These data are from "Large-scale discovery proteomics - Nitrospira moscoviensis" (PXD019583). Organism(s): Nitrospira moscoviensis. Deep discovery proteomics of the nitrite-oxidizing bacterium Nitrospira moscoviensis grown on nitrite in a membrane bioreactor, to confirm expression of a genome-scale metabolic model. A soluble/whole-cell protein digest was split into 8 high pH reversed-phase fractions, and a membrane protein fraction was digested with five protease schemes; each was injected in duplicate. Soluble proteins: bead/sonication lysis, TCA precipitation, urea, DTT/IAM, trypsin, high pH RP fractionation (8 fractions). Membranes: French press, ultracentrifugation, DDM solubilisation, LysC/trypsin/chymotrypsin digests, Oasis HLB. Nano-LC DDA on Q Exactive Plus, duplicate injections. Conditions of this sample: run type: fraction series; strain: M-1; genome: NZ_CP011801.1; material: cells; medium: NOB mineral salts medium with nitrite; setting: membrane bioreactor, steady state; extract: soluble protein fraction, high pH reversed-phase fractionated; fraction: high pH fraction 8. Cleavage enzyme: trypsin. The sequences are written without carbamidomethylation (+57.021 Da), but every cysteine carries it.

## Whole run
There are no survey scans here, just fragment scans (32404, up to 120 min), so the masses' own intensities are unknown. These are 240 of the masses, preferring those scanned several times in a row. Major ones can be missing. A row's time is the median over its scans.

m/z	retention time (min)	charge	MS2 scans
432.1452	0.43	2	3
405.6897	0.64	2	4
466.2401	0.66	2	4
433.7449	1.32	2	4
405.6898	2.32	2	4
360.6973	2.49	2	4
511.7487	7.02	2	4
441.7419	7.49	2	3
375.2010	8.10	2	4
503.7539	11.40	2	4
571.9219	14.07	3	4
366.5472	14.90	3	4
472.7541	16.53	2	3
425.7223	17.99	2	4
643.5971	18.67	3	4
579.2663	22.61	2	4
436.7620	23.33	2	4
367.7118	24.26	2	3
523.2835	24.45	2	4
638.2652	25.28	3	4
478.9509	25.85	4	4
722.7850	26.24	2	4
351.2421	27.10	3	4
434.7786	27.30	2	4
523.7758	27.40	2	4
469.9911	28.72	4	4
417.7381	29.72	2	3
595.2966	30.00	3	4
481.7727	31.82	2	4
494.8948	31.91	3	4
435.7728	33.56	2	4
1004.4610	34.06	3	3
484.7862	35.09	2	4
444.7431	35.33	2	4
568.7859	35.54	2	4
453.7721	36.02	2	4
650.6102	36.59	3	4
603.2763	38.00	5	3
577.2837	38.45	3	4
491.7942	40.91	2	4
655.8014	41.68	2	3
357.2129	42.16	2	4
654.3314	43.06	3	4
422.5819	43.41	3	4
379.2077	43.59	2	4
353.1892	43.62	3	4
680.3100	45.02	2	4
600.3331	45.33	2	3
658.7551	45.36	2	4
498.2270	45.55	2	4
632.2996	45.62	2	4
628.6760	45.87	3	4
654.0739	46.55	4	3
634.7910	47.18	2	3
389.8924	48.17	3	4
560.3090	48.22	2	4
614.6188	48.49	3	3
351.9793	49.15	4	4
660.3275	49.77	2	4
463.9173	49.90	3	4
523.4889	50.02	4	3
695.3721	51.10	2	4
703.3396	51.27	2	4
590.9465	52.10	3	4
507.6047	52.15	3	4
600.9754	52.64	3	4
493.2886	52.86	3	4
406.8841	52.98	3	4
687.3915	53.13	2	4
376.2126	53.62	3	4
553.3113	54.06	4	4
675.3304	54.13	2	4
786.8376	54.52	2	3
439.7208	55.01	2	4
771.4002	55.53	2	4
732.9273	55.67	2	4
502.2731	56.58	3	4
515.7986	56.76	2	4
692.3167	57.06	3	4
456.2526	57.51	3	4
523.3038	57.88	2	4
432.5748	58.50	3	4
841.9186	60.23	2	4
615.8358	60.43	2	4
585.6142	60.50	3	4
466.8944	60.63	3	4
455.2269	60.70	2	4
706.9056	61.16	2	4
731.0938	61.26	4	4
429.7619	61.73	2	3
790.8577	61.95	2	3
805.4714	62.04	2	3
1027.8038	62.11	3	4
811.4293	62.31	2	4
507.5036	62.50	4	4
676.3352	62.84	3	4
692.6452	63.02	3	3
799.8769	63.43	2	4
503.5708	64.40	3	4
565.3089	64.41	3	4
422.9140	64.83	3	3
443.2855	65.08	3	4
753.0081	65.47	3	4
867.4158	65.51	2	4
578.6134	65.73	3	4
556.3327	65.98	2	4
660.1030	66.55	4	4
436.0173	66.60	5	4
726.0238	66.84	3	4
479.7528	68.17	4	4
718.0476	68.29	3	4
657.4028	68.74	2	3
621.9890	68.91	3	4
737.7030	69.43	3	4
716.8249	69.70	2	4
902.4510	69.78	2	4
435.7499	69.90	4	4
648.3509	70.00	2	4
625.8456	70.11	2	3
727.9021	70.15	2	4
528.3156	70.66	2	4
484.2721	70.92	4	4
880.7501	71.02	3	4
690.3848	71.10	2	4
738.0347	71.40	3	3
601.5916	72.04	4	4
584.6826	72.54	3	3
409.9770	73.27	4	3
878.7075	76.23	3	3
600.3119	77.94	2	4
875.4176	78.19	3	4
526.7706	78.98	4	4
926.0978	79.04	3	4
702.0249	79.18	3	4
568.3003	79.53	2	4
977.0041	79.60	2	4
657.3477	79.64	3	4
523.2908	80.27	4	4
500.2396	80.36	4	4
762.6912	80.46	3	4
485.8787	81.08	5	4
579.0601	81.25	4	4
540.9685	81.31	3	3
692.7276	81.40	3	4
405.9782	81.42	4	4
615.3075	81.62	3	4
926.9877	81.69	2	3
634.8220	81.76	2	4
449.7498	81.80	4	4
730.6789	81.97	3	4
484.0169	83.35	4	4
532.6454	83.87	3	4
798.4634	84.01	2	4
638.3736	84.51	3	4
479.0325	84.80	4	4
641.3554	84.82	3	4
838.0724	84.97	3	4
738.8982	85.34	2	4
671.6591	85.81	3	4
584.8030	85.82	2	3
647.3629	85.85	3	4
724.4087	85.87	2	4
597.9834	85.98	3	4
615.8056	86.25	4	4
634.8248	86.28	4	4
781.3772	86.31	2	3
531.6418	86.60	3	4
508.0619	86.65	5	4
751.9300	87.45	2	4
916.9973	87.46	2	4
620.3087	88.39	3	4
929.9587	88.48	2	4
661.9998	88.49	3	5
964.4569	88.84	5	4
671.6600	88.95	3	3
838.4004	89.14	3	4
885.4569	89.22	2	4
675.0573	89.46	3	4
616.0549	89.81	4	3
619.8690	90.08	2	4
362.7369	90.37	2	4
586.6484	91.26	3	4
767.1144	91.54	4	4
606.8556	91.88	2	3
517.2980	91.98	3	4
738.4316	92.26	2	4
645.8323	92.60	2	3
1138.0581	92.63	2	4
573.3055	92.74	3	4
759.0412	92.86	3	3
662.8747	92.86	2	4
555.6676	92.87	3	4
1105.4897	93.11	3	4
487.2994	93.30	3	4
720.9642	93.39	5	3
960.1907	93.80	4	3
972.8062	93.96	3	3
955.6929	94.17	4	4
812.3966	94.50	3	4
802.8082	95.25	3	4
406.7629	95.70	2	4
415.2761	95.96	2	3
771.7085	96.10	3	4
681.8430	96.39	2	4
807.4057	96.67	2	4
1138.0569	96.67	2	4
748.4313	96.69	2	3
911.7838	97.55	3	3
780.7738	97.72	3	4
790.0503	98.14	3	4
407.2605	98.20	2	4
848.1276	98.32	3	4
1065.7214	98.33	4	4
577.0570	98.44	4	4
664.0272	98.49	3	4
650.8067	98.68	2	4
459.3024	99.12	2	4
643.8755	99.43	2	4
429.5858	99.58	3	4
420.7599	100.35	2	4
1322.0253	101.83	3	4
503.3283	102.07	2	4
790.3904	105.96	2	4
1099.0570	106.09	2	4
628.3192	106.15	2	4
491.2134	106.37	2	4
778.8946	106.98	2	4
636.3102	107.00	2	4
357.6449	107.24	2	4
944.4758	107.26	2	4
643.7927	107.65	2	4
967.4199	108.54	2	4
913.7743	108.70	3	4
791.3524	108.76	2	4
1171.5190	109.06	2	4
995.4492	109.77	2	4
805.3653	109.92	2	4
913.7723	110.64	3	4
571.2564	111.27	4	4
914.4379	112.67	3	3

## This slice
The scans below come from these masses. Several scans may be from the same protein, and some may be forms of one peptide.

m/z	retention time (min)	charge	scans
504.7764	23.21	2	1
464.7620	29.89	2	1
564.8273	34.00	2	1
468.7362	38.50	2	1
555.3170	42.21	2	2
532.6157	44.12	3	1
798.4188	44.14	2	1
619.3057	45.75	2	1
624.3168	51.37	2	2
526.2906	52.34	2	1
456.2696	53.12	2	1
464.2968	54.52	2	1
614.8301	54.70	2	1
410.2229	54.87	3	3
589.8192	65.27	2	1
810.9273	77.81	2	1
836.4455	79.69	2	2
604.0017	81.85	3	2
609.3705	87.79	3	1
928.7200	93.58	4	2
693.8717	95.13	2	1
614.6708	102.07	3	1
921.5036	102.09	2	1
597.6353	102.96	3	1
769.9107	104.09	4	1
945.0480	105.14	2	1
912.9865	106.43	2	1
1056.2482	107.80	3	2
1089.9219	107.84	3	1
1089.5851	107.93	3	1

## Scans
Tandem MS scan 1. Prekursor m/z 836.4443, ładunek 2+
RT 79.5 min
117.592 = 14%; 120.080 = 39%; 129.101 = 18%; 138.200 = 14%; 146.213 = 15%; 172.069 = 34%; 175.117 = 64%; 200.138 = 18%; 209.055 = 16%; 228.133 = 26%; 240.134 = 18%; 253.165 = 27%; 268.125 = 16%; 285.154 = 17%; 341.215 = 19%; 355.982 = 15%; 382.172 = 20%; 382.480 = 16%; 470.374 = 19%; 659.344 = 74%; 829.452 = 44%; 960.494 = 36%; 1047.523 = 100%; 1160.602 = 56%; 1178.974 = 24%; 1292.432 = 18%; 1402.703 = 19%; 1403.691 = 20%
Possible peptides:
  GNLNLLSMGLPSAAASR - 0.99
Fragment ions:
| m/z | ion |
|---|---|
| 175.117 | y1 |
| 659.344 | y7 |
| 829.452 | y9 |
| 960.494 | y10 |
| 1047.523 | y11 |
| 1160.602 | y12 |
| 172.069 | b2 |
| 285.154 | b3 |
| 268.125 | b3-NH3 |
| 382.172 | b4-NH3 |
| 200.138 | NL-CO internal |
| 228.133 | NL internal |
| 341.215 | LNL internal |

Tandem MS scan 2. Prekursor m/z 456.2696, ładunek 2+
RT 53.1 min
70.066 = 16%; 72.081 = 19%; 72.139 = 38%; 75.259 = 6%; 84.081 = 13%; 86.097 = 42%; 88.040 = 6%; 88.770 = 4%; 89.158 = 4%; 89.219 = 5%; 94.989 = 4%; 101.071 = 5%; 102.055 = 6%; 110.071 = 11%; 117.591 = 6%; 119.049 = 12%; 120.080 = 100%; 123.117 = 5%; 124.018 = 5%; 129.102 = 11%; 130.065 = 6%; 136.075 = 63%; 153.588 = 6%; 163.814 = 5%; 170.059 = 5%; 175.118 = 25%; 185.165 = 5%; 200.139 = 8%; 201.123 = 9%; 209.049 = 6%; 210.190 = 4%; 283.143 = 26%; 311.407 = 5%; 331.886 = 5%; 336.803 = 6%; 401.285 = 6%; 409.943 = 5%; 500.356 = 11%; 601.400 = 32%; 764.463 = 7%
Possible peptides:
  FYTVILR - 0.99
Fragment ions:
| m/z | ion |
|---|---|
| 175.118 | y1 |
| 401.285 | y3 |
| 500.356 | y4 |
| 601.400 | y5 |
| 764.463 | y6 |
| 283.143 | a2 |
| 201.123 | TV internal |
| 72.081 | immonium V |
| 86.097 | immonium L/I |
| 120.080 | immonium F |
| 136.075 | immonium Y |

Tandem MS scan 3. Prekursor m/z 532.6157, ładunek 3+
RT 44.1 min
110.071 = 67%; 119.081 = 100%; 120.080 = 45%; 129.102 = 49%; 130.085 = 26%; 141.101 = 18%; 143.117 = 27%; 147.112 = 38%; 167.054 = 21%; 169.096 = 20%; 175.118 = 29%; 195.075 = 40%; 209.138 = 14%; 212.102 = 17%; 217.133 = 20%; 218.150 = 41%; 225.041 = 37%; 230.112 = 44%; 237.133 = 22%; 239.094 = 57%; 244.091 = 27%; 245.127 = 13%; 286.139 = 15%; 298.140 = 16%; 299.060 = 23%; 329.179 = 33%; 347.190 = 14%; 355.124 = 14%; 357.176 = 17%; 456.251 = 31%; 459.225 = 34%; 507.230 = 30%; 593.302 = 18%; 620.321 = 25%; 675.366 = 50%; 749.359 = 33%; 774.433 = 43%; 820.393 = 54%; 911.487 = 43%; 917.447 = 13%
Possible peptides:
  TQADGLVHVSLQEAK - 0.99
Fragment ions:
| m/z | ion |
|---|---|
| 147.112 | y1 |
| 218.150 | y2 |
| 347.190 | y3 |
| 675.366 | y6 |
| 774.433 | y7 |
| 911.487 | y8 |
| 456.251 | y8²⁺ |
| 230.112 | b2 |
| 129.102 | y1-H2O |
| 130.085 | y1-NH3 |
| 329.179 | y3-H2O |
| 212.102 | b2-H2O |
| 244.091 | ADG internal |
| 286.139 | DGL internal |
| 357.176 | ADGL internal |
| 110.071 | immonium H |

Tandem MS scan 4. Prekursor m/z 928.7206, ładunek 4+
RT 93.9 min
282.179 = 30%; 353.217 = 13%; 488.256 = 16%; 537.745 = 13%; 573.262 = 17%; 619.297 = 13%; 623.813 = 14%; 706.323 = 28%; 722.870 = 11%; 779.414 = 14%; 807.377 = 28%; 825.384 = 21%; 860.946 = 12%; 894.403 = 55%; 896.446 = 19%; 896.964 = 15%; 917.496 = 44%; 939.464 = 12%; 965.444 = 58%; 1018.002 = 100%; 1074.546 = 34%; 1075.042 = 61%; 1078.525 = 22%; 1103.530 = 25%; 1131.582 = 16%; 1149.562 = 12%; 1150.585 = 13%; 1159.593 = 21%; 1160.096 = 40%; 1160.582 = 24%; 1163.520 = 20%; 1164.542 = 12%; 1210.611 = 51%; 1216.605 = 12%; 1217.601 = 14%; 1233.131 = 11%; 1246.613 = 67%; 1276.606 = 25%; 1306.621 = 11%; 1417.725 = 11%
Possible peptides:
  LAVNEHFQTAVPHIYAAGDIIGFPALASTSMQQGR via the M+1 peak - 0.99
Fragment ions:
| m/z | ion |
|---|---|
| 488.256 | y4 |
| 619.297 | y5 |
| 706.323 | y6 |
| 807.377 | y7 |
| 894.403 | y8 |
| 965.444 | y9 |
| 1078.525 | y10 |
| 1149.562 | y11 |
| 1246.613 | y12 |
| 623.813 | y12²⁺ |
| 939.464 | b8 |
| 1210.611 | b11 |
| 722.870 | b13²⁺ |
| 779.414 | b14²⁺ |
| 860.946 | b15²⁺ |
| 896.446 | b16²⁺ |
| 1018.002 | b19²⁺ |
| 1074.546 | b20²⁺ |
| 1159.593 | b22²⁺ |
| 1233.131 | b23²⁺ |
| 1160.582 | b33³⁺ |
| 1150.585 | b22-H2O²⁺ |
| 282.179 | PAL internal |
| 353.217 | PALA internal |
| 1075.042 | b20²⁺+i |
| 1160.096 | b22²⁺+i |

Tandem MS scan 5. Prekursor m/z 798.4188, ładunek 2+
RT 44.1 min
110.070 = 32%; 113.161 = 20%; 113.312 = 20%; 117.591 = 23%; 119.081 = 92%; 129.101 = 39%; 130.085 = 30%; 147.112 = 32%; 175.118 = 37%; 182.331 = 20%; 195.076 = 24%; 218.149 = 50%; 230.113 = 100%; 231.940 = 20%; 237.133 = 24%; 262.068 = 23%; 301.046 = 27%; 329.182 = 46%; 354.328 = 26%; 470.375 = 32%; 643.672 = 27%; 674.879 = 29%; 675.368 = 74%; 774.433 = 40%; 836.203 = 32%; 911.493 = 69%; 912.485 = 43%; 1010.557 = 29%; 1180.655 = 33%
Same neutral mass as scan 3, in a different charge state and at about the same time. The peaks in common include that scan's b2, y1, y2, y6, y7 and y8.
Possible peptides:
  TQADGLVHVSLQEAK - 0.99
Fragment ions:
| m/z | ion |
|---|---|
| 147.112 | y1 |
| 218.149 | y2 |
| 675.368 | y6 |
| 774.433 | y7 |
| 911.493 | y8 |
| 1010.557 | y9 |
| 1180.655 | y11 |
| 230.113 | b2 |
| 129.101 | y1-H2O |
| 130.085 | y1-NH3 |
| 329.182 | y3-H2O |
| 237.133 | VH internal |
| 110.070 | immonium H |

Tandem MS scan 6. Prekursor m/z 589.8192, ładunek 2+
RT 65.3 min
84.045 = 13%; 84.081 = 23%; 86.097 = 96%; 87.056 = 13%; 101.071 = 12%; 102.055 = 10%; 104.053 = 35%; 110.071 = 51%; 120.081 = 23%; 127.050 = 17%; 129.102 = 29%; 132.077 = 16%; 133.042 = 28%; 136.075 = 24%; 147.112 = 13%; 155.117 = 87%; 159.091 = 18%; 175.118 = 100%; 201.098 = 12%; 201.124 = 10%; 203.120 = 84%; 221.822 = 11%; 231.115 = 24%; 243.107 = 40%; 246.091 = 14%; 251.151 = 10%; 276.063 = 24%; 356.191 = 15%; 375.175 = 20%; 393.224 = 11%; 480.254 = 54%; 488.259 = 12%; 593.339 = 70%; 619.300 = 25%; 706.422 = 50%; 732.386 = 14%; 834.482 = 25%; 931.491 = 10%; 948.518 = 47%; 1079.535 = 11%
Possible peptides:
  VMNQLLSFAR - 0.99
Fragment ions:
| m/z | ion |
|---|---|
| 175.118 | y1 |
| 393.224 | y3 |
| 480.254 | y4 |
| 593.339 | y5 |
| 706.422 | y6 |
| 834.482 | y7 |
| 948.518 | y8 |
| 231.115 | b2 |
| 931.491 | y8-NH3 |
| 203.120 | a2 |
| 201.124 | LS internal |
| 243.107 | NQ internal |
| 246.091 | MN internal |
| 356.191 | NQL internal |
| 84.045 | immonium Q-NH3 |
| 86.097 | immonium L/I |
| 87.056 | immonium N |
| 101.071 | immonium Q |
| 104.053 | immonium M |
| 120.081 | immonium F |

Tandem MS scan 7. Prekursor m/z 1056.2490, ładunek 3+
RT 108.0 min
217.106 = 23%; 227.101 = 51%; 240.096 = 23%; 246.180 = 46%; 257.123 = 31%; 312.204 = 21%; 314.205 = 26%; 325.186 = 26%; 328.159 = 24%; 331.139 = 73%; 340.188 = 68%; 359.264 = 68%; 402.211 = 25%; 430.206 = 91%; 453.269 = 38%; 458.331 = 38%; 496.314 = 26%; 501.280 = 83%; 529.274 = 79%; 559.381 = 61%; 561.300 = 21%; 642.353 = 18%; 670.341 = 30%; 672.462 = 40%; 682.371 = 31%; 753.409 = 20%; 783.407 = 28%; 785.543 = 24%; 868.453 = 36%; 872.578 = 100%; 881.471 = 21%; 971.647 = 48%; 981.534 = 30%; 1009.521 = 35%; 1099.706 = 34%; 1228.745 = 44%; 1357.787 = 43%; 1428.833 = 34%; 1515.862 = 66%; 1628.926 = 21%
Possible peptides:
  VVSGWPEILSAAAQQLSAEEQVSLLTVLVK via the M+1 peak - 0.98
Fragment ions:
| m/z | ion |
|---|---|
| 246.180 | y2 |
| 359.264 | y3 |
| 458.331 | y4 |
| 559.381 | y5 |
| 672.462 | y6 |
| 785.543 | y7 |
| 872.578 | y8 |
| 971.647 | y9 |
| 1099.706 | y10 |
| 1228.745 | y11 |
| 1357.787 | y12 |
| 1428.833 | y13 |
| 1515.862 | y14 |
| 1628.926 | y15 |
| 529.274 | b5 |
| 868.453 | b8 |
| 981.534 | b9 |
| 325.186 | b4-H2O |
| 501.280 | a5 |
| 227.101 | PE internal |
| 257.123 | QQ internal |
| 314.205 | ILS internal |
| 328.159 | AQQ internal |
| 331.139 | SGW internal |
| 430.206 | VSGW internal |
| 453.269 | PEIL internal |

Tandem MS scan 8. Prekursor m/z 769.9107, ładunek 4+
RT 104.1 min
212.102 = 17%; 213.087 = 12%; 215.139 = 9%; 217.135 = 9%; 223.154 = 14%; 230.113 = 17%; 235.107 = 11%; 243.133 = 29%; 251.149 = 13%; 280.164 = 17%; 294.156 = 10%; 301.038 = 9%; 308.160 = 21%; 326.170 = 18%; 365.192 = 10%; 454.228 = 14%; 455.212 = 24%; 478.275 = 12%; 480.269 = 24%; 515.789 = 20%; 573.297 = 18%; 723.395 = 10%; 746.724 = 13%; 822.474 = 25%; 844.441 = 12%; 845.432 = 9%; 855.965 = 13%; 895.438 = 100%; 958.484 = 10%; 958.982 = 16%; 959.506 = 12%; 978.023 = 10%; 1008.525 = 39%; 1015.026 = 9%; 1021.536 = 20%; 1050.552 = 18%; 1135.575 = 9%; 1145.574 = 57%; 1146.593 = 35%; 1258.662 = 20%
Possible peptides:
  QTLEVLGVHAIGEGATELIHIGQAVMAYR - 0.90
Fragment ions:
| m/z | ion |
|---|---|
| 895.438 | y8 |
| 1008.525 | y9 |
| 1145.574 | y10 |
| 573.297 | y10²⁺ |
| 1258.662 | y11 |
| 958.484 | y18²⁺ |
| 1015.026 | y19²⁺ |
| 1050.552 | y20²⁺ |
| 230.113 | b2 |
| 212.102 | b2-H2O |
| 213.087 | b2-NH3 |
| 326.170 | b3-NH3 |
| 454.228 | b4-H2O |
| 455.212 | b4-NH3 |
| 723.395 | b7-H2O |
| 822.474 | b8-H2O |
| 480.269 | b9-H2O²⁺ |
| 515.789 | b10-H2O²⁺ |
| 844.441 | b17-H2O²⁺ |
| 215.139 | TL internal |
| 223.154 | IH-CO internal |
| 235.107 | AY internal |
| 243.133 | LE internal |
| 251.149 | IH internal |
| 294.156 | GVH internal |
| 365.192 | GVHA internal |
| 958.982 | y18²⁺+i |

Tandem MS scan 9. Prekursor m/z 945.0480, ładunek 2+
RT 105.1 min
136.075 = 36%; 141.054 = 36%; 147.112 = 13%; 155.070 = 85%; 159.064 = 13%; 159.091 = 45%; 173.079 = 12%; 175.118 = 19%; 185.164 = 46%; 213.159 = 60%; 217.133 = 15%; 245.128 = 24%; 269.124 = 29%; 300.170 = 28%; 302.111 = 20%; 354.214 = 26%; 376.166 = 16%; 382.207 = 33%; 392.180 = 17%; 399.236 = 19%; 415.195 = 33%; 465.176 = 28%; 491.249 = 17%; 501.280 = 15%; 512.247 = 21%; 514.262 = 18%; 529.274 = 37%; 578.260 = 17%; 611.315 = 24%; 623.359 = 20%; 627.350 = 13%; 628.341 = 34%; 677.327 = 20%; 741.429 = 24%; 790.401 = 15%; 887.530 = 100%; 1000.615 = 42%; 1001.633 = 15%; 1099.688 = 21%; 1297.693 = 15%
Possible peptides:
  VLYDWLVIPGNLFVLK - 0.90
Fragment ions:
| m/z | ion |
|---|---|
| 147.112 | y1 |
| 887.530 | y8 |
| 1000.615 | y9 |
| 1099.688 | y10 |
| 213.159 | b2 |
| 491.249 | b4 |
| 677.327 | b5 |
| 790.401 | b6 |
| 185.164 | a2 |
| 269.124 | PGN internal |
| 382.207 | IPGN internal |
| 392.180 | LYD internal |
| 399.236 | WLV internal |
| 415.195 | DWL internal |
| 465.176 | YDW internal |
| 514.262 | DWLV internal |
| 529.274 | PGNLF internal |
| 578.260 | LYDW internal |
| 628.341 | PGNLFV internal |
| 136.075 | immonium Y |
| 159.091 | immonium W |

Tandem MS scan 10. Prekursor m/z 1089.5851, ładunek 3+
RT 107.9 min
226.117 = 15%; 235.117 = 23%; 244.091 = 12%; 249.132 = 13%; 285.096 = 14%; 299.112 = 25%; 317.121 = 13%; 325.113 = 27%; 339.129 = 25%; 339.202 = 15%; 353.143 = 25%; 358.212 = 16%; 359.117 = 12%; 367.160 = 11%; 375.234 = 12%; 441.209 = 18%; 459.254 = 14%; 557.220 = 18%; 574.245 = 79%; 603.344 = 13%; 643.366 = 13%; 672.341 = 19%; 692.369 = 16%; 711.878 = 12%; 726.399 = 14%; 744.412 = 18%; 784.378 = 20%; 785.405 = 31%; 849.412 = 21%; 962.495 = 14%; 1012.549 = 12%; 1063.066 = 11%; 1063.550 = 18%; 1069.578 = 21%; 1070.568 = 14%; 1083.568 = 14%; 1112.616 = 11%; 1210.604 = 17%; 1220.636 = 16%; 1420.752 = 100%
Possible peptides:
  AHHLLATPIDPQQFLSILQVLFPLPTNQD - 0.90
Fragment ions:
| m/z | ion |
|---|---|
| 574.245 | y5 |
| 784.378 | y7 |
| 459.254 | b4 |
| 643.366 | b6 |
| 744.412 | b7 |
| 1069.578 | b10 |
| 711.878 | b13²⁺ |
| 785.405 | b14²⁺ |
| 244.091 | y2-H2O |
| 359.117 | y3-NH3 |
| 557.220 | y5-NH3 |
| 726.399 | b7-H2O |
| 1083.568 | p-H2O³⁺ |
| 358.212 | LFP internal |
| 441.209 | PTNQ internal |

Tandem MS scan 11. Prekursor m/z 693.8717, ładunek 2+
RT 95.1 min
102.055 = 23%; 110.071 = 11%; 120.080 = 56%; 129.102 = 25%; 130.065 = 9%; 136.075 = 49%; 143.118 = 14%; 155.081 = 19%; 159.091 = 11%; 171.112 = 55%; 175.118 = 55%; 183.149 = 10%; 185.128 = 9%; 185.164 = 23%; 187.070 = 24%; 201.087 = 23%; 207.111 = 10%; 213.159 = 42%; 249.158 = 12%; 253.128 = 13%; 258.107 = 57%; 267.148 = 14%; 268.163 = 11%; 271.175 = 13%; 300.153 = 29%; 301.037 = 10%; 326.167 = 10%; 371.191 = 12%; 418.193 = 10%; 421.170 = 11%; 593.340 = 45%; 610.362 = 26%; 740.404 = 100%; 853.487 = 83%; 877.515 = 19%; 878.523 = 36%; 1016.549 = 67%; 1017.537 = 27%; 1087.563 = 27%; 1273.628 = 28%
Possible peptides:
  IGEAYIFSAFIR - 0.99
Fragment ions:
| m/z | ion |
|---|---|
| 175.118 | y1 |
| 593.340 | y5 |
| 740.404 | y6 |
| 853.487 | y7 |
| 1016.549 | y8 |
| 171.112 | b2 |
| 300.153 | b3 |
| 371.191 | b4 |
| 271.175 | y2-NH3 |
| 143.118 | a2 |
| 187.070 | GE internal |
| 201.087 | EA internal |
| 258.107 | GEA internal |
| 421.170 | GEAY internal |
| 102.055 | immonium E |
| 120.080 | immonium F |
| 136.075 | immonium Y |

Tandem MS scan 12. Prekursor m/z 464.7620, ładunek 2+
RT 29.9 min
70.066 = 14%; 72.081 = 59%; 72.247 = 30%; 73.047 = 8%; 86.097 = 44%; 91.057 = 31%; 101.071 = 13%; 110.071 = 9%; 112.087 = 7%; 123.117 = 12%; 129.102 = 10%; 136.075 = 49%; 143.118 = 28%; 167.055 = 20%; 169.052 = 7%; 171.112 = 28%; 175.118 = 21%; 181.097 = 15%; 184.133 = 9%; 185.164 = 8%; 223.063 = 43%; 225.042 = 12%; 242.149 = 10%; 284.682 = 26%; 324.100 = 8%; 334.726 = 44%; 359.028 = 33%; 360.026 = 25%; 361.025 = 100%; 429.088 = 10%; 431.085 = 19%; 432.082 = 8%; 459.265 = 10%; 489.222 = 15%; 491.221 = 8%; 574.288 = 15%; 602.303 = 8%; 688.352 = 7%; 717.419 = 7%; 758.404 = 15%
Possible peptides:
  VAALDGINR - 0.99
Fragment ions:
| m/z | ion |
|---|---|
| 175.118 | y1 |
| 459.265 | y4 |
| 574.288 | y5 |
| 758.404 | y7 |
| 171.112 | b2 |
| 242.149 | b3 |
| 143.118 | a2 |
| 72.081 | immonium V |
| 86.097 | immonium L/I |
| 112.087 | immonium R-NH3 |

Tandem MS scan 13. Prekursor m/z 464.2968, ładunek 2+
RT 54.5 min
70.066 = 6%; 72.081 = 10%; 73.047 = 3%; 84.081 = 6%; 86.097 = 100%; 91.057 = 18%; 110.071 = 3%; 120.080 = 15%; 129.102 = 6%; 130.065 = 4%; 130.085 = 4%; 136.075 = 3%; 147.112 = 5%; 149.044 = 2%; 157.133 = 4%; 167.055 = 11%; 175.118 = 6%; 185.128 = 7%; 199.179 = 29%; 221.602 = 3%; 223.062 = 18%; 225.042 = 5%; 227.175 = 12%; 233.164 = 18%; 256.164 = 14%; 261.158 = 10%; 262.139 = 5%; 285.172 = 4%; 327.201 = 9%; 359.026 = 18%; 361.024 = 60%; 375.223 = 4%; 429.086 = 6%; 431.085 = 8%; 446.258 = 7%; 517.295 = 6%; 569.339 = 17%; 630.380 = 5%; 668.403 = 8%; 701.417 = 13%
Possible peptides:
  ILALAALDK - 0.99
Fragment ions:
| m/z | ion |
|---|---|
| 147.112 | y1 |
| 262.139 | y2 |
| 375.223 | y3 |
| 446.258 | y4 |
| 517.295 | y5 |
| 630.380 | y6 |
| 701.417 | y7 |
| 227.175 | b2 |
| 129.102 | y1-H2O |
| 130.085 | y1-NH3 |
| 199.179 | a2 |
| 256.164 | ALA internal |
| 327.201 | ALAA internal |
| 84.081 | immonium K-NH3 |
| 86.097 | immonium L/I |

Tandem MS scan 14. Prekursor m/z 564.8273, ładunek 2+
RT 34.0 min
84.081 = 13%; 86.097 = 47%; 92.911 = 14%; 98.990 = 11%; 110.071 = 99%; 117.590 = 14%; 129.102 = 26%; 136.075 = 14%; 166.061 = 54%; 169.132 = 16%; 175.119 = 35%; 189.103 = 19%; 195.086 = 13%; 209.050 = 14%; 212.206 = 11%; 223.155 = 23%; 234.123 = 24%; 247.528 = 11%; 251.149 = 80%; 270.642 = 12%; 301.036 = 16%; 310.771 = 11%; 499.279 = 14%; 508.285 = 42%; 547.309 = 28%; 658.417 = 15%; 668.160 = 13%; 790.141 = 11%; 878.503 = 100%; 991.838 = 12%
Possible peptides:
  LHGYTVLVAR - 0.90
Fragment ions:
| m/z | ion |
|---|---|
| 175.119 | y1 |
| 658.417 | y6 |
| 878.503 | y8 |
| 508.285 | y9²⁺ |
| 251.149 | b2 |
| 499.279 | y9-H2O²⁺ |
| 223.155 | a2 |
| 195.086 | HG internal |
| 86.097 | immonium L/I |
| 110.071 | immonium H |
| 136.075 | immonium Y |

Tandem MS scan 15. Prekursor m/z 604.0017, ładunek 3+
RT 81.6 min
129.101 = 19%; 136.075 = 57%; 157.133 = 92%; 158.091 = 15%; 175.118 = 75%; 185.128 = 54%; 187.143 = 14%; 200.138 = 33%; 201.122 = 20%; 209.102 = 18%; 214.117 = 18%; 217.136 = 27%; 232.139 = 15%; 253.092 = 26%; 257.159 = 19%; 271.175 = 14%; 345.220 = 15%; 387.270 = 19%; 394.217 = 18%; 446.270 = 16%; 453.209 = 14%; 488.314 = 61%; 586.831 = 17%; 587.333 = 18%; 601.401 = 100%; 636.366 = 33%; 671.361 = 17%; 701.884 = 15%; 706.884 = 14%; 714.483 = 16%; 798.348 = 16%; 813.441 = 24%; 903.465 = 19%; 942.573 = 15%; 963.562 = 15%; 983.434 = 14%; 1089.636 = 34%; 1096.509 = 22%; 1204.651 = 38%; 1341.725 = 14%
Possible peptides:
  LAGGVAHDFNNLLTVIR - 0.99
Fragment ions:
| m/z | ion |
|---|---|
| 175.118 | y1 |
| 387.270 | y3 |
| 488.314 | y4 |
| 601.401 | y5 |
| 714.483 | y6 |
| 942.573 | y8 |
| 1089.636 | y9 |
| 1204.651 | y10 |
| 1341.725 | y11 |
| 671.361 | y11²⁺ |
| 706.884 | y12²⁺ |
| 813.441 | y15²⁺ |
| 185.128 | b2 |
| 1096.509 | b11 |
| 158.091 | y1-NH3 |
| 271.175 | y2-NH3 |
| 157.133 | a2 |
| 201.122 | TV internal |
| 209.102 | AH internal |
| 214.117 | GGV internal |
| 253.092 | HD internal |

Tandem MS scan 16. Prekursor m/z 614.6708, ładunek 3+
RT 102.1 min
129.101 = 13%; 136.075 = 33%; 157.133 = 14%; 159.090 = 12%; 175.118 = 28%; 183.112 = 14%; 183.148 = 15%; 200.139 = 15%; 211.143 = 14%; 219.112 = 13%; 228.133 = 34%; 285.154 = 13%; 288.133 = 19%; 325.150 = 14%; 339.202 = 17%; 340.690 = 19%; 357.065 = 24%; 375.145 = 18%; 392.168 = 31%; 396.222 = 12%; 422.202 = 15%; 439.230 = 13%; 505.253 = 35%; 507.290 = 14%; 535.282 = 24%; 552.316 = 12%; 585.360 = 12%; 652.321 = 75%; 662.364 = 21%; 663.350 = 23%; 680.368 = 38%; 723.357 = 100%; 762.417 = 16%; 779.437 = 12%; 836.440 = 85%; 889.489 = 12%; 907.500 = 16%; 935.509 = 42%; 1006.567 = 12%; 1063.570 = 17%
Possible peptides:
  QGVGPLQVQVLAFLCGR - 0.99
Fragment ions:
| m/z | ion |
|---|---|
| 175.118 | y1 |
| 392.168 | y3 |
| 505.253 | y4 |
| 652.321 | y5 |
| 723.357 | y6 |
| 836.440 | y7 |
| 935.509 | y8 |
| 1063.570 | y9 |
| 285.154 | b3 |
| 439.230 | b5 |
| 552.316 | b6 |
| 680.368 | b7 |
| 779.437 | b8 |
| 907.500 | b9 |
| 1006.567 | b10 |
| 375.145 | y3-NH3 |
| 325.150 | b4-NH3 |
| 422.202 | b5-NH3 |
| 535.282 | b6-NH3 |
| 662.364 | b7-H2O |
| 762.417 | b8-NH3 |
| 889.489 | b9-H2O |
| 183.148 | PL-CO internal |
| 200.139 | QV-CO internal |
| 211.143 | PL internal |
| 219.112 | AF internal |
| 228.133 | QV internal |
| 339.202 | PLQ internal |
| 396.222 | GPLQ internal |

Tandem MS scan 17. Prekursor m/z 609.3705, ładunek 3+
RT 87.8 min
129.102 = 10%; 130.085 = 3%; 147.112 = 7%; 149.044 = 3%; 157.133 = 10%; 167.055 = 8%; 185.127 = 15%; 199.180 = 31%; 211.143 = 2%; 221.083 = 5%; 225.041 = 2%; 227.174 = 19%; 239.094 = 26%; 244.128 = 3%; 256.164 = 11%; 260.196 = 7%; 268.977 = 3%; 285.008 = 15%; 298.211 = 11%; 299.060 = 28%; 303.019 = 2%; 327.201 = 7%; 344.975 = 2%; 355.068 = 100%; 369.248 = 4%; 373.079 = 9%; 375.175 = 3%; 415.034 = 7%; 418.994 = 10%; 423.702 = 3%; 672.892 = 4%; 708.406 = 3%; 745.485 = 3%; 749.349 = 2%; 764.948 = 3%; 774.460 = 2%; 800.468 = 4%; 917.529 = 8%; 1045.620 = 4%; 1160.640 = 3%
Relative to scan 13, this peptide measures about 898.51 Da heavier. Shared peaks include scan 13's b2 and y1. Moved by the same mass: scan 13's y2 to 1160.640 (y11 here).
Possible peptides:
  ILALAALDKGDGLTTLLK - 0.99
Fragment ions:
| m/z | ion |
|---|---|
| 147.112 | y1 |
| 260.196 | y2 |
| 745.485 | y7 |
| 917.529 | y9 |
| 1045.620 | y10 |
| 1160.640 | y11 |
| 672.892 | y13²⁺ |
| 708.406 | y14²⁺ |
| 764.948 | y15²⁺ |
| 800.468 | y16²⁺ |
| 227.174 | b2 |
| 298.211 | b3 |
| 129.102 | y1-H2O |
| 130.085 | y1-NH3 |
| 199.180 | a2 |
| 256.164 | ALA internal |
| 327.201 | ALAA internal |
| 369.248 | LALA internal |

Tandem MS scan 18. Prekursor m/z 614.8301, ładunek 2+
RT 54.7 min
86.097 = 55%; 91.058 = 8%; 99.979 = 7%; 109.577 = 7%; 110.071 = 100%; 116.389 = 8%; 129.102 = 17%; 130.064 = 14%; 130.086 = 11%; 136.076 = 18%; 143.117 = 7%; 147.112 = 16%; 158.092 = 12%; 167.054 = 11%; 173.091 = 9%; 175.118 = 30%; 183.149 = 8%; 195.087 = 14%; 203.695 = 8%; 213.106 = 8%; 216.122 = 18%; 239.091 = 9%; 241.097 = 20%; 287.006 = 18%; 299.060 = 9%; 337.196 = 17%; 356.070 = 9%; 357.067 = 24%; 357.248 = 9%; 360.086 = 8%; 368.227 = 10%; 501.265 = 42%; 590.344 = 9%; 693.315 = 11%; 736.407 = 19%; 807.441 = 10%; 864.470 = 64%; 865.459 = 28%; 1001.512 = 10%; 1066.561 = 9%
Possible peptides:
  GGLHGAFGFPIR - 0.90
Fragment ions:
| m/z | ion |
|---|---|
| 175.118 | y1 |
| 736.407 | y6 |
| 807.441 | y7 |
| 864.470 | y8 |
| 1001.512 | y9 |
| 501.265 | y9²⁺ |
| 158.092 | y1-NH3 |
| 368.227 | y3-NH3 |
| 195.087 | HG internal |
| 86.097 | immonium L/I |
| 110.071 | immonium H |

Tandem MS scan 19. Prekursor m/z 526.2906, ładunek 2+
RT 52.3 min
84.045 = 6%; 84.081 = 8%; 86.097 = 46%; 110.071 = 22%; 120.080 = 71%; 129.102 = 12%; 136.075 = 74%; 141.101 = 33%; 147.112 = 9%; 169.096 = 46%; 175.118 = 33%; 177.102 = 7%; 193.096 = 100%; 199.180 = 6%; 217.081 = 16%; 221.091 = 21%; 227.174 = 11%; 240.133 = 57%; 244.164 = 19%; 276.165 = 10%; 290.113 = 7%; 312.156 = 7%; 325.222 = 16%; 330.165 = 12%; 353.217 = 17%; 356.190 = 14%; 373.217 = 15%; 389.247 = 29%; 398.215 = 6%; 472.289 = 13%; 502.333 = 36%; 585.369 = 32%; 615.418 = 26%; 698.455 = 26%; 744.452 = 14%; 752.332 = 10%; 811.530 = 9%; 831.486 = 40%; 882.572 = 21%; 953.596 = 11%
Possible peptides:
  GYSELILTR - 0.99
Fragment ions:
| m/z | ion |
|---|---|
| 175.118 | y1 |
| 276.165 | y2 |
| 389.247 | y3 |
| 502.333 | y4 |
| 615.418 | y5 |
| 744.452 | y6 |
| 831.486 | y7 |
| 221.091 | b2 |
| 290.113 | b3-H2O |
| 193.096 | a2 |
| 199.180 | LI-CO internal |
| 217.081 | SE internal |
| 227.174 | LI internal |
| 312.156 | SEL-H2O internal |
| 330.165 | SEL internal |
| 84.045 | immonium E-H2O |
| 86.097 | immonium L/I |
| 136.075 | immonium Y |

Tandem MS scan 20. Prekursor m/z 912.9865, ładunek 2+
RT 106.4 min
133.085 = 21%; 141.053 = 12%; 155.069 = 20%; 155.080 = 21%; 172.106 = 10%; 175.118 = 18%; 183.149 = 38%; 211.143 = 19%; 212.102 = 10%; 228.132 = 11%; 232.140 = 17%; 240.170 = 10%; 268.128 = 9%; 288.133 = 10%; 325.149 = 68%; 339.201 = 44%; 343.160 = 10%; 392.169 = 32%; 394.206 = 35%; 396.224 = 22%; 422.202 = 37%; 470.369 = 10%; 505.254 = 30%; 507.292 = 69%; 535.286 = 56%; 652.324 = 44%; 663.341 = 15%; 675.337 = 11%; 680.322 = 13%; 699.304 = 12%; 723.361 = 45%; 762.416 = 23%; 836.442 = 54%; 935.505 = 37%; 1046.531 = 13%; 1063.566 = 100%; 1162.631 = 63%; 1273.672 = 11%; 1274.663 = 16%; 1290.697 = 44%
Compared with scan 16, the neutral mass is about 17.03 Da lighter. Shared peaks include that scan's y1, y3, y4, y5, y6, y7, y8 and y9. Moved by the same mass: scan 16's b3 to 268.128, b5 to 422.202, b6 to 535.286, b7 to 663.341, b8 to 762.416.
Possible peptides:
  [Gln->pyro-Glu]-QGVGPLQVQVLAFLCGR - 0.99
Fragment ions:
| m/z | ion |
|---|---|
| 175.118 | y1 |
| 232.140 | y2 |
| 392.169 | y3 |
| 505.254 | y4 |
| 652.324 | y5 |
| 723.361 | y6 |
| 836.442 | y7 |
| 935.505 | y8 |
| 1063.566 | y9 |
| 1162.631 | y10 |
| 1290.697 | y11 |
| 268.128 | b3 |
| 325.149 | b4 |
| 422.202 | b5 |
| 535.286 | b6 |
| 663.341 | b7 |
| 762.416 | b8 |
| 1046.531 | y9-NH3 |
| 1273.672 | y11-NH3 |
| 394.206 | a5 |
| 507.292 | a6 |
| 155.080 | GP internal |
| 183.149 | PL-CO internal |
| 211.143 | PL internal |
| 228.132 | QV internal |
| 339.201 | PLQ internal |
| 396.224 | GPLQ internal |

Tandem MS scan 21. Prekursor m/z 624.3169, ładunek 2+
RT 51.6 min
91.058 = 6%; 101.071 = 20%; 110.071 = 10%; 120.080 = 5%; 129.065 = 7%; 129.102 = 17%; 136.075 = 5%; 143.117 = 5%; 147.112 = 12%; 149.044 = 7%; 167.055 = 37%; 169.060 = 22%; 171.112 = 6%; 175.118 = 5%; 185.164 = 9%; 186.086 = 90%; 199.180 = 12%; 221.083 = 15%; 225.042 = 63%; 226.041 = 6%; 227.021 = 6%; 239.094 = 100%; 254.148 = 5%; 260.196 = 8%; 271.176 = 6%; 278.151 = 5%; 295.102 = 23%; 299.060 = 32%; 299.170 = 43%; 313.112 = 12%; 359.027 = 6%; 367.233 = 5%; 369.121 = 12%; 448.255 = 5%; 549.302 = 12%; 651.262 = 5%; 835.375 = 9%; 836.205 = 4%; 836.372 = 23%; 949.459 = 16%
Possible peptides:
  GQLIGDDTGMLK - 0.99
Fragment ions:
| m/z | ion |
|---|---|
| 147.112 | y1 |
| 260.196 | y2 |
| 448.255 | y4 |
| 549.302 | y5 |
| 836.372 | y8 |
| 949.459 | y9 |
| 186.086 | b2 |
| 299.170 | b3 |
| 129.102 | y1-H2O |
| 169.060 | b2-NH3 |
| 271.176 | a3 |
| 101.071 | immonium Q |

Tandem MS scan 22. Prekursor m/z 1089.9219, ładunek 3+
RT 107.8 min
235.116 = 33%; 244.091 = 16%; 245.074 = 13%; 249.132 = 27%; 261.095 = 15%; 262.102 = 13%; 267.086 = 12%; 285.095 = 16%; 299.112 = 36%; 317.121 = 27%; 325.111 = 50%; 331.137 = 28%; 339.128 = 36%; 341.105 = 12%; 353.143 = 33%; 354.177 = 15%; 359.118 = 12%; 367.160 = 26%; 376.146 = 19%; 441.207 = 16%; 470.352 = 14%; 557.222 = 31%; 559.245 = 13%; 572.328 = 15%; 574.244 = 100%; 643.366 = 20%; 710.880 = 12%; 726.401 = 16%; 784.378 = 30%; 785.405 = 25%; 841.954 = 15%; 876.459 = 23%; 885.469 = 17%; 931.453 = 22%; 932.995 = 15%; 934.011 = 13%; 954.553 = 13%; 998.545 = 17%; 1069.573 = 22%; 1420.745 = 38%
Possible peptides:
  AHHLLATPIDPQQFLSILQVLFPLPTNQD via the M+1 peak - 0.90
Fragment ions:
| m/z | ion |
|---|---|
| 262.102 | y2 |
| 376.146 | y3 |
| 574.244 | y5 |
| 784.378 | y7 |
| 931.453 | y8 |
| 572.328 | b5 |
| 643.366 | b6 |
| 954.553 | b9 |
| 1069.573 | b10 |
| 785.405 | b14²⁺ |
| 841.954 | b15²⁺ |
| 885.469 | b16²⁺ |
| 998.545 | b18²⁺ |
| 244.091 | y2-H2O |
| 245.074 | y2-NH3 |
| 359.118 | y3-NH3 |
| 557.222 | y5-NH3 |
| 726.401 | b7-H2O |
| 876.459 | b16-H2O²⁺ |
| 932.995 | b17-H2O²⁺ |
| 354.177 | PQQ internal |
| 441.207 | PTNQ internal |

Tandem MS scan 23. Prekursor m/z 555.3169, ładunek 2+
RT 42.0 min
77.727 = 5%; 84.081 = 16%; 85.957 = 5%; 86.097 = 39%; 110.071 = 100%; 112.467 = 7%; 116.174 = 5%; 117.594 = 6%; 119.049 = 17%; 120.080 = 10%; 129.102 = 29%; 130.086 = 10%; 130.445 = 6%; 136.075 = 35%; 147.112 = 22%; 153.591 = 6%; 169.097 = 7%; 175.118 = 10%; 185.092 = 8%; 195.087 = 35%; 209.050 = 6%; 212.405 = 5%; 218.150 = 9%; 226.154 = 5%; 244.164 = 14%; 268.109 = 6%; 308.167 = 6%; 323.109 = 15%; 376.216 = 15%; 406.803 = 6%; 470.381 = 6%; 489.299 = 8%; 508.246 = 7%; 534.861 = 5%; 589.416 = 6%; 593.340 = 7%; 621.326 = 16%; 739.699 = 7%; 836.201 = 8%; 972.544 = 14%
Possible peptides:
  HGIEALLTGAK - 0.99
Fragment ions:
| m/z | ion |
|---|---|
| 147.112 | y1 |
| 218.150 | y2 |
| 376.216 | y4 |
| 489.299 | y5 |
| 195.087 | b2 |
| 308.167 | b3 |
| 508.246 | b5 |
| 621.326 | b6 |
| 129.102 | y1-H2O |
| 130.086 | y1-NH3 |
| 84.081 | immonium K-NH3 |
| 86.097 | immonium L/I |
| 110.071 | immonium H |

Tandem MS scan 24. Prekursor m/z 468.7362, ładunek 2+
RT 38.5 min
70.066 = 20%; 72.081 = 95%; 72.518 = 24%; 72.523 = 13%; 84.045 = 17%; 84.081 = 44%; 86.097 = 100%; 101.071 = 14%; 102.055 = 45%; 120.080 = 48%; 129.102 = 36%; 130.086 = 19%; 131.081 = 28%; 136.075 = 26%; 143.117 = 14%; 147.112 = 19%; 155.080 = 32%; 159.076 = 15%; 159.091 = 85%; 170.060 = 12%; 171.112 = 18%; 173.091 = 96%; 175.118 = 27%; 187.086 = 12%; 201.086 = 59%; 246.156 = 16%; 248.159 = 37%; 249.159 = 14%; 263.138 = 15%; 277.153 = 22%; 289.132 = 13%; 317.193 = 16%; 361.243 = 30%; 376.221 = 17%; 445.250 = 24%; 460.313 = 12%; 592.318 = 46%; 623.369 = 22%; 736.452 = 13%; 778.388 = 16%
Possible peptides:
  SAWFQAAR - 0.99
Fragment ions:
| m/z | ion |
|---|---|
| 175.118 | y1 |
| 246.156 | y2 |
| 317.193 | y3 |
| 445.250 | y4 |
| 592.318 | y5 |
| 778.388 | y6 |
| 159.076 | b2 |
| 131.081 | a2 |
| 84.045 | immonium Q-NH3 |
| 101.071 | immonium Q |
| 120.080 | immonium F |
| 159.091 | immonium W |

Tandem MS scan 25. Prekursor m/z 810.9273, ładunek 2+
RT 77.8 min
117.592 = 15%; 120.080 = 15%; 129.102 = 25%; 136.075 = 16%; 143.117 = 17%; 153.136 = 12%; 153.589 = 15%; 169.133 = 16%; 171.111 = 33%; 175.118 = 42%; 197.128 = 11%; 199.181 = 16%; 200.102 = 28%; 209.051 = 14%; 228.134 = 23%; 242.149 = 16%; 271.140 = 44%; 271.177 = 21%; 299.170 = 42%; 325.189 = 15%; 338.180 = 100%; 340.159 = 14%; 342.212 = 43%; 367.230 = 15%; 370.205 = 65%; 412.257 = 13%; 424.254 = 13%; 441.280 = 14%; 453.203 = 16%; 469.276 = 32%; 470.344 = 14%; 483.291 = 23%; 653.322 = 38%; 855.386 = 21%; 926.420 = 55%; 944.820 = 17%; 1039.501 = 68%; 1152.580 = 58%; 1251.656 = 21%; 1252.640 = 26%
Possible peptides:
  VAGAAVIIASDISDYR - 0.99
Fragment ions:
| m/z | ion |
|---|---|
| 175.118 | y1 |
| 338.180 | y2 |
| 453.203 | y3 |
| 653.322 | y5 |
| 855.386 | y7 |
| 926.420 | y8 |
| 1039.501 | y9 |
| 1152.580 | y10 |
| 1251.656 | y11 |
| 171.111 | b2 |
| 228.134 | b3 |
| 299.170 | b4 |
| 370.205 | b5 |
| 469.276 | b6 |
| 143.117 | a2 |
| 271.177 | a4 |
| 342.212 | a5 |
| 441.280 | a6 |
| 200.102 | AGA internal |
| 242.149 | AAV internal |
| 271.140 | AGAA internal |
| 136.075 | immonium Y |

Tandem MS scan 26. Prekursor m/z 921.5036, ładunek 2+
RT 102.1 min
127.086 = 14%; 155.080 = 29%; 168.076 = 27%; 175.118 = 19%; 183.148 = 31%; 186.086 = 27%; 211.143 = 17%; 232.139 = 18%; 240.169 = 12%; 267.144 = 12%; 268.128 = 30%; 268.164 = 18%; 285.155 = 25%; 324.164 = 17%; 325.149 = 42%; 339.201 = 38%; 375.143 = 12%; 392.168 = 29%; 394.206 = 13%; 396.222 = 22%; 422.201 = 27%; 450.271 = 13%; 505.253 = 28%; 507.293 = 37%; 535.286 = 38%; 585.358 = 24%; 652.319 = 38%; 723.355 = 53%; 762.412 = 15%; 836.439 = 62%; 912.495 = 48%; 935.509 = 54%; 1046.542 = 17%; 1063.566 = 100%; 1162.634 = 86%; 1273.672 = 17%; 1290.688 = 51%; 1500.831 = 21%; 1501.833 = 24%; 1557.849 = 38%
Same neutral mass as scan 16, at another charge and at about the same time. Recurring here: scan 16's y1, y3, y4, y5, y6, y7, y8 and y9.
Possible peptides:
  QGVGPLQVQVLAFLCGR - 0.99
Fragment ions:
| m/z | ion |
|---|---|
| 175.118 | y1 |
| 232.139 | y2 |
| 392.168 | y3 |
| 505.253 | y4 |
| 652.319 | y5 |
| 723.355 | y6 |
| 836.439 | y7 |
| 935.509 | y8 |
| 1063.566 | y9 |
| 1162.634 | y10 |
| 1290.688 | y11 |
| 1500.831 | y13 |
| 1557.849 | y14 |
| 186.086 | b2 |
| 285.155 | b3 |
| 375.143 | y3-NH3 |
| 1046.542 | y9-NH3 |
| 1273.672 | y11-NH3 |
| 168.076 | b2-H2O |
| 267.144 | b3-H2O |
| 268.128 | b3-NH3 |
| 324.164 | b4-H2O |
| 325.149 | b4-NH3 |
| 422.201 | b5-NH3 |
| 535.286 | b6-NH3 |
| 762.412 | b8-NH3 |
| 912.495 | p-H2O²⁺ |
| 127.086 | GP-CO internal |
| 155.080 | GP internal |
| 183.148 | PL-CO internal |
| 211.143 | PL internal |
| 268.164 | GPL internal |
| 339.201 | PLQ internal |
| 396.222 | GPLQ internal |
| 1501.833 | y13+i |

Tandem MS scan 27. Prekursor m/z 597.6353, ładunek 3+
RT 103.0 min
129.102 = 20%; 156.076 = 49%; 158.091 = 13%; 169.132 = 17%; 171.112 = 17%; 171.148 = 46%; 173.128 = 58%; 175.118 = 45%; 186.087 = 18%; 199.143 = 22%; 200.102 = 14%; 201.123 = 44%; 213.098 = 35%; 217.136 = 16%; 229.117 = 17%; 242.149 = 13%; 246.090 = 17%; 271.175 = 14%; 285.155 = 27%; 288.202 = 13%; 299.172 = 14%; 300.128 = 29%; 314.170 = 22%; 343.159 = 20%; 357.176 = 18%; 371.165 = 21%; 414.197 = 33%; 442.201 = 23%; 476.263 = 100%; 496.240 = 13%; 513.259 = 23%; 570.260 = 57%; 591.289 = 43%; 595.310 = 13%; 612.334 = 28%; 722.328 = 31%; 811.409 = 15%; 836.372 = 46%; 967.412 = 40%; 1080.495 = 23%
Possible peptides:
  VVDLNAVIMNMDGMLR - 0.99
Fragment ions:
| m/z | ion |
|---|---|
| 175.118 | y1 |
| 288.202 | y2 |
| 476.263 | y4 |
| 591.289 | y5 |
| 722.328 | y6 |
| 836.372 | y7 |
| 967.412 | y8 |
| 1080.495 | y9 |
| 199.143 | b2 |
| 314.170 | b3 |
| 612.334 | b6 |
| 158.091 | y1-NH3 |
| 271.175 | y2-NH3 |
| 595.310 | b6-NH3 |
| 171.148 | a2 |
| 171.112 | AV internal |
| 186.087 | NA internal |
| 201.123 | DL-CO internal |
| 229.117 | DL internal |
| 246.090 | MN internal |
| 285.155 | NAV internal |
| 299.172 | LNA internal |
| 343.159 | DLN internal |
| 414.197 | DLNA internal |

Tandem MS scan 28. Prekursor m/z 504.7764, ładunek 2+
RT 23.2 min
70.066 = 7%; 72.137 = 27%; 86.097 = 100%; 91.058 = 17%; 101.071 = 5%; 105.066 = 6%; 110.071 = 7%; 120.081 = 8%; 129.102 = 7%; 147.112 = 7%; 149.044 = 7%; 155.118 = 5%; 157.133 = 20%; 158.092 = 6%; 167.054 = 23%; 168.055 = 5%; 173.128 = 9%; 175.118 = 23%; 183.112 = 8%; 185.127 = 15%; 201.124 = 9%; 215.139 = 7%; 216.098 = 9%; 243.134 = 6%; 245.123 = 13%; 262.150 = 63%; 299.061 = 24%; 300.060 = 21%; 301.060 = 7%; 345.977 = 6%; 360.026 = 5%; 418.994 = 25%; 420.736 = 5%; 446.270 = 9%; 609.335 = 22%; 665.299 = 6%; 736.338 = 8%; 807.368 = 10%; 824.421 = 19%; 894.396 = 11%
Possible peptides:
  LASQYAVTR - 0.99
Fragment ions:
| m/z | ion |
|---|---|
| 175.118 | y1 |
| 446.270 | y4 |
| 609.335 | y5 |
| 824.421 | y7 |
| 185.127 | b2 |
| 158.092 | y1-NH3 |
| 157.133 | a2 |
| 86.097 | immonium L/I |
| 101.071 | immonium Q |

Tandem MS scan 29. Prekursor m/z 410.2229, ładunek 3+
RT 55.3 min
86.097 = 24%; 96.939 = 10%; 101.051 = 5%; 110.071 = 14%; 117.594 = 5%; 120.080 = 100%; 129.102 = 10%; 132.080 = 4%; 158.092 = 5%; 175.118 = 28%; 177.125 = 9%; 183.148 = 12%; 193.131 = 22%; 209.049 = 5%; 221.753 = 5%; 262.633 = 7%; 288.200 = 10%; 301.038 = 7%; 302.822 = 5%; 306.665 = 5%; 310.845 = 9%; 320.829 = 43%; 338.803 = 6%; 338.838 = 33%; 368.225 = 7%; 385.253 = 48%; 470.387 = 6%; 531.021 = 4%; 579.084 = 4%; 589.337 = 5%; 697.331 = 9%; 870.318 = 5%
Possible peptides:
  GGLHGAFGFPIR - 0.90
Fragment ions:
| m/z | ion |
|---|---|
| 175.118 | y1 |
| 288.200 | y2 |
| 385.253 | y3 |
| 193.131 | y3²⁺ |
| 589.337 | y5 |
| 697.331 | b8 |
| 158.092 | y1-NH3 |
| 368.225 | y3-NH3 |
| 86.097 | immonium L/I |
| 110.071 | immonium H |
| 120.080 | immonium F |

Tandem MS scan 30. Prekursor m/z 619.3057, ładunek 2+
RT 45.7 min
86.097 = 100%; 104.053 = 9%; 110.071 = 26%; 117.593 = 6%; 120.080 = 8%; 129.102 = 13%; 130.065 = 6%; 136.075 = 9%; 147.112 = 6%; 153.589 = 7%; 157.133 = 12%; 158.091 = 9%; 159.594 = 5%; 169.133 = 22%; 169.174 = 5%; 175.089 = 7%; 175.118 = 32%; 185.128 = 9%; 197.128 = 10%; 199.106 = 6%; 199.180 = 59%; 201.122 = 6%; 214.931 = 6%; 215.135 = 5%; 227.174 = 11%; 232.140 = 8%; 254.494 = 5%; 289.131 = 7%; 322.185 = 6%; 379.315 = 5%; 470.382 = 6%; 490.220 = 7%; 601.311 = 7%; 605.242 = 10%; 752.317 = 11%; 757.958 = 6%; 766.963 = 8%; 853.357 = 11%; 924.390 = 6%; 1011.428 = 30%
Possible peptides:
  LLSATFDEEGR - 0.99
Fragment ions:
| m/z | ion |
|---|---|
| 175.118 | y1 |
| 232.140 | y2 |
| 490.220 | y4 |
| 605.242 | y5 |
| 752.317 | y6 |
| 853.357 | y7 |
| 924.390 | y8 |
| 1011.428 | y9 |
| 227.174 | b2 |
| 158.091 | y1-NH3 |
| 199.180 | a2 |
| 201.122 | LS internal |
| 86.097 | immonium L/I |
| 120.080 | immonium F |

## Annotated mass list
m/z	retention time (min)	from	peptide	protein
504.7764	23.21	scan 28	LASQYAVTR	histidine kinase (A0A0K2GHM6)
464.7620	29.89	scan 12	VAALDGINR	sthA
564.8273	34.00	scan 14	LHGYTVLVAR	histidine kinase (A0A0K2GHM6)
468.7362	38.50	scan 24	SAWFQAAR	histidine kinase (A0A0K2GHM6)
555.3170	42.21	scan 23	HGIEALLTGAK	histidine kinase (A0A0K2GHM6)
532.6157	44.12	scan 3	TQADGLVHVSLQEAK	sthA
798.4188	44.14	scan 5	TQADGLVHVSLQEAK	sthA
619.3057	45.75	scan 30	LLSATFDEEGR	Uncharacterized protein (A0A0K2GGZ7)
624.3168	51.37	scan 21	GQLIGDDTGMLK	sthA
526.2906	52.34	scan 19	GYSELILTR	histidine kinase (A0A0K2GHM6)
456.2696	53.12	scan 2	FYTVILR	histidine kinase (A0A0K2GHE1)
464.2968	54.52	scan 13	ILALAALDK	Response regulatory domain-containing protein (A0A0K2G9R1)
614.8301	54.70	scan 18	GGLHGAFGFPIR	histidine kinase (A0A0K2GHM6)
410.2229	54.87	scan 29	GGLHGAFGFPIR	histidine kinase (A0A0K2GHM6)
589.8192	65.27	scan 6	VMNQLLSFAR	histidine kinase (A0A0K2GHE1)
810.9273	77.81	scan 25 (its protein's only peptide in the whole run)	VAGAAVIIASDISDYR	tdh (rests on one peptide)
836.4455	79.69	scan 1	GNLNLLSMGLPSAAASR	histidine kinase (A0A0K2GHM6)
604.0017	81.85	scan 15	LAGGVAHDFNNLLTVIR	histidine kinase (A0A0K2GHM6)
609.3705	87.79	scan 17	ILALAALDKGDGLTTLLK	Response regulatory domain-containing protein (A0A0K2G9R1)
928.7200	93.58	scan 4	LAVNEHFQTAVPHIYAAGDIIGFPALASTSMQQGR via the M+1 peak	sthA
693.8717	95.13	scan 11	IGEAYIFSAFIR	histidine kinase (A0A0K2GHM6)
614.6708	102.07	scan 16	QGVGPLQVQVLAFLCGR	Transcriptional regulator, MarR family (A0A0K2GGW6)
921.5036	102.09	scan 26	QGVGPLQVQVLAFLCGR	Transcriptional regulator, MarR family (A0A0K2GGW6)
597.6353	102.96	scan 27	VVDLNAVIMNMDGMLR	histidine kinase (A0A0K2GHM6)
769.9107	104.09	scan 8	QTLEVLGVHAIGEGATELIHIGQAVMAYR	sthA
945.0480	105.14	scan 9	VLYDWLVIPGNLFVLK	Uncharacterized protein (A0A0K2GGZ7)
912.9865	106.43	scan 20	[Gln->pyro-Glu]-QGVGPLQVQVLAFLCGR	Transcriptional regulator, MarR family (A0A0K2GGW6)
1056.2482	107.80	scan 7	VVSGWPEILSAAAQQLSAEEQVSLLTVLVK via the M+1 peak	Transcriptional regulator, MarR family (A0A0K2GGW6)
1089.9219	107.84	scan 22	AHHLLATPIDPQQFLSILQVLFPLPTNQD via the M+1 peak	Response regulatory domain-containing protein (A0A0K2G9R1)
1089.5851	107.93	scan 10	AHHLLATPIDPQQFLSILQVLFPLPTNQD	Response regulatory domain-containing protein (A0A0K2G9R1)

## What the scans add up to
- Scans 1, 11, 14, 15, 18, 19, 23, 24, 27, 28 and 29: 10 peptides of histidine kinase (NITMOv2_4074, A0A0K2GHM6). These scans cover residues 135-142, 232-248, 455-466, 478-486, 588-599, 665-690, 731-746 and 933-953 of its 1034 residues.
- Scans 2 and 6: 2 peptides of histidine kinase (NITMOv2_3991, A0A0K2GHE1). These scans cover residues 264-270 and 467-476 of its 637 residues.
- Scans 3, 4, 5, 8, 12 and 21: 5 peptides of Soluble pyridine nucleotide transhydrogenase (sthA, A0A0K2G993). These scans cover residues 242-256, 291-325, 383-394, 400-428 and 450-458 of its 467 residues.
- Scans 7, 16, 20 and 26: 2 peptides of Transcriptional regulator, MarR family (NITMOv2_3818, A0A0K2GGW6). These scans cover residues 38-54 and 114-143 of its 220 residues.
- Scans 9 and 30: 2 peptides of Uncharacterized protein (NITMOv2_3849, A0A0K2GGZ7). These scans cover residues 82-92 and 221-236 of its 266 residues.
- Scans 10, 13, 17 and 22: 3 peptides of Response regulatory domain-containing protein (NITMOv2_1168, A0A0K2G9R1). These scans cover residues 76-93 and 99-127 of its 127 residues.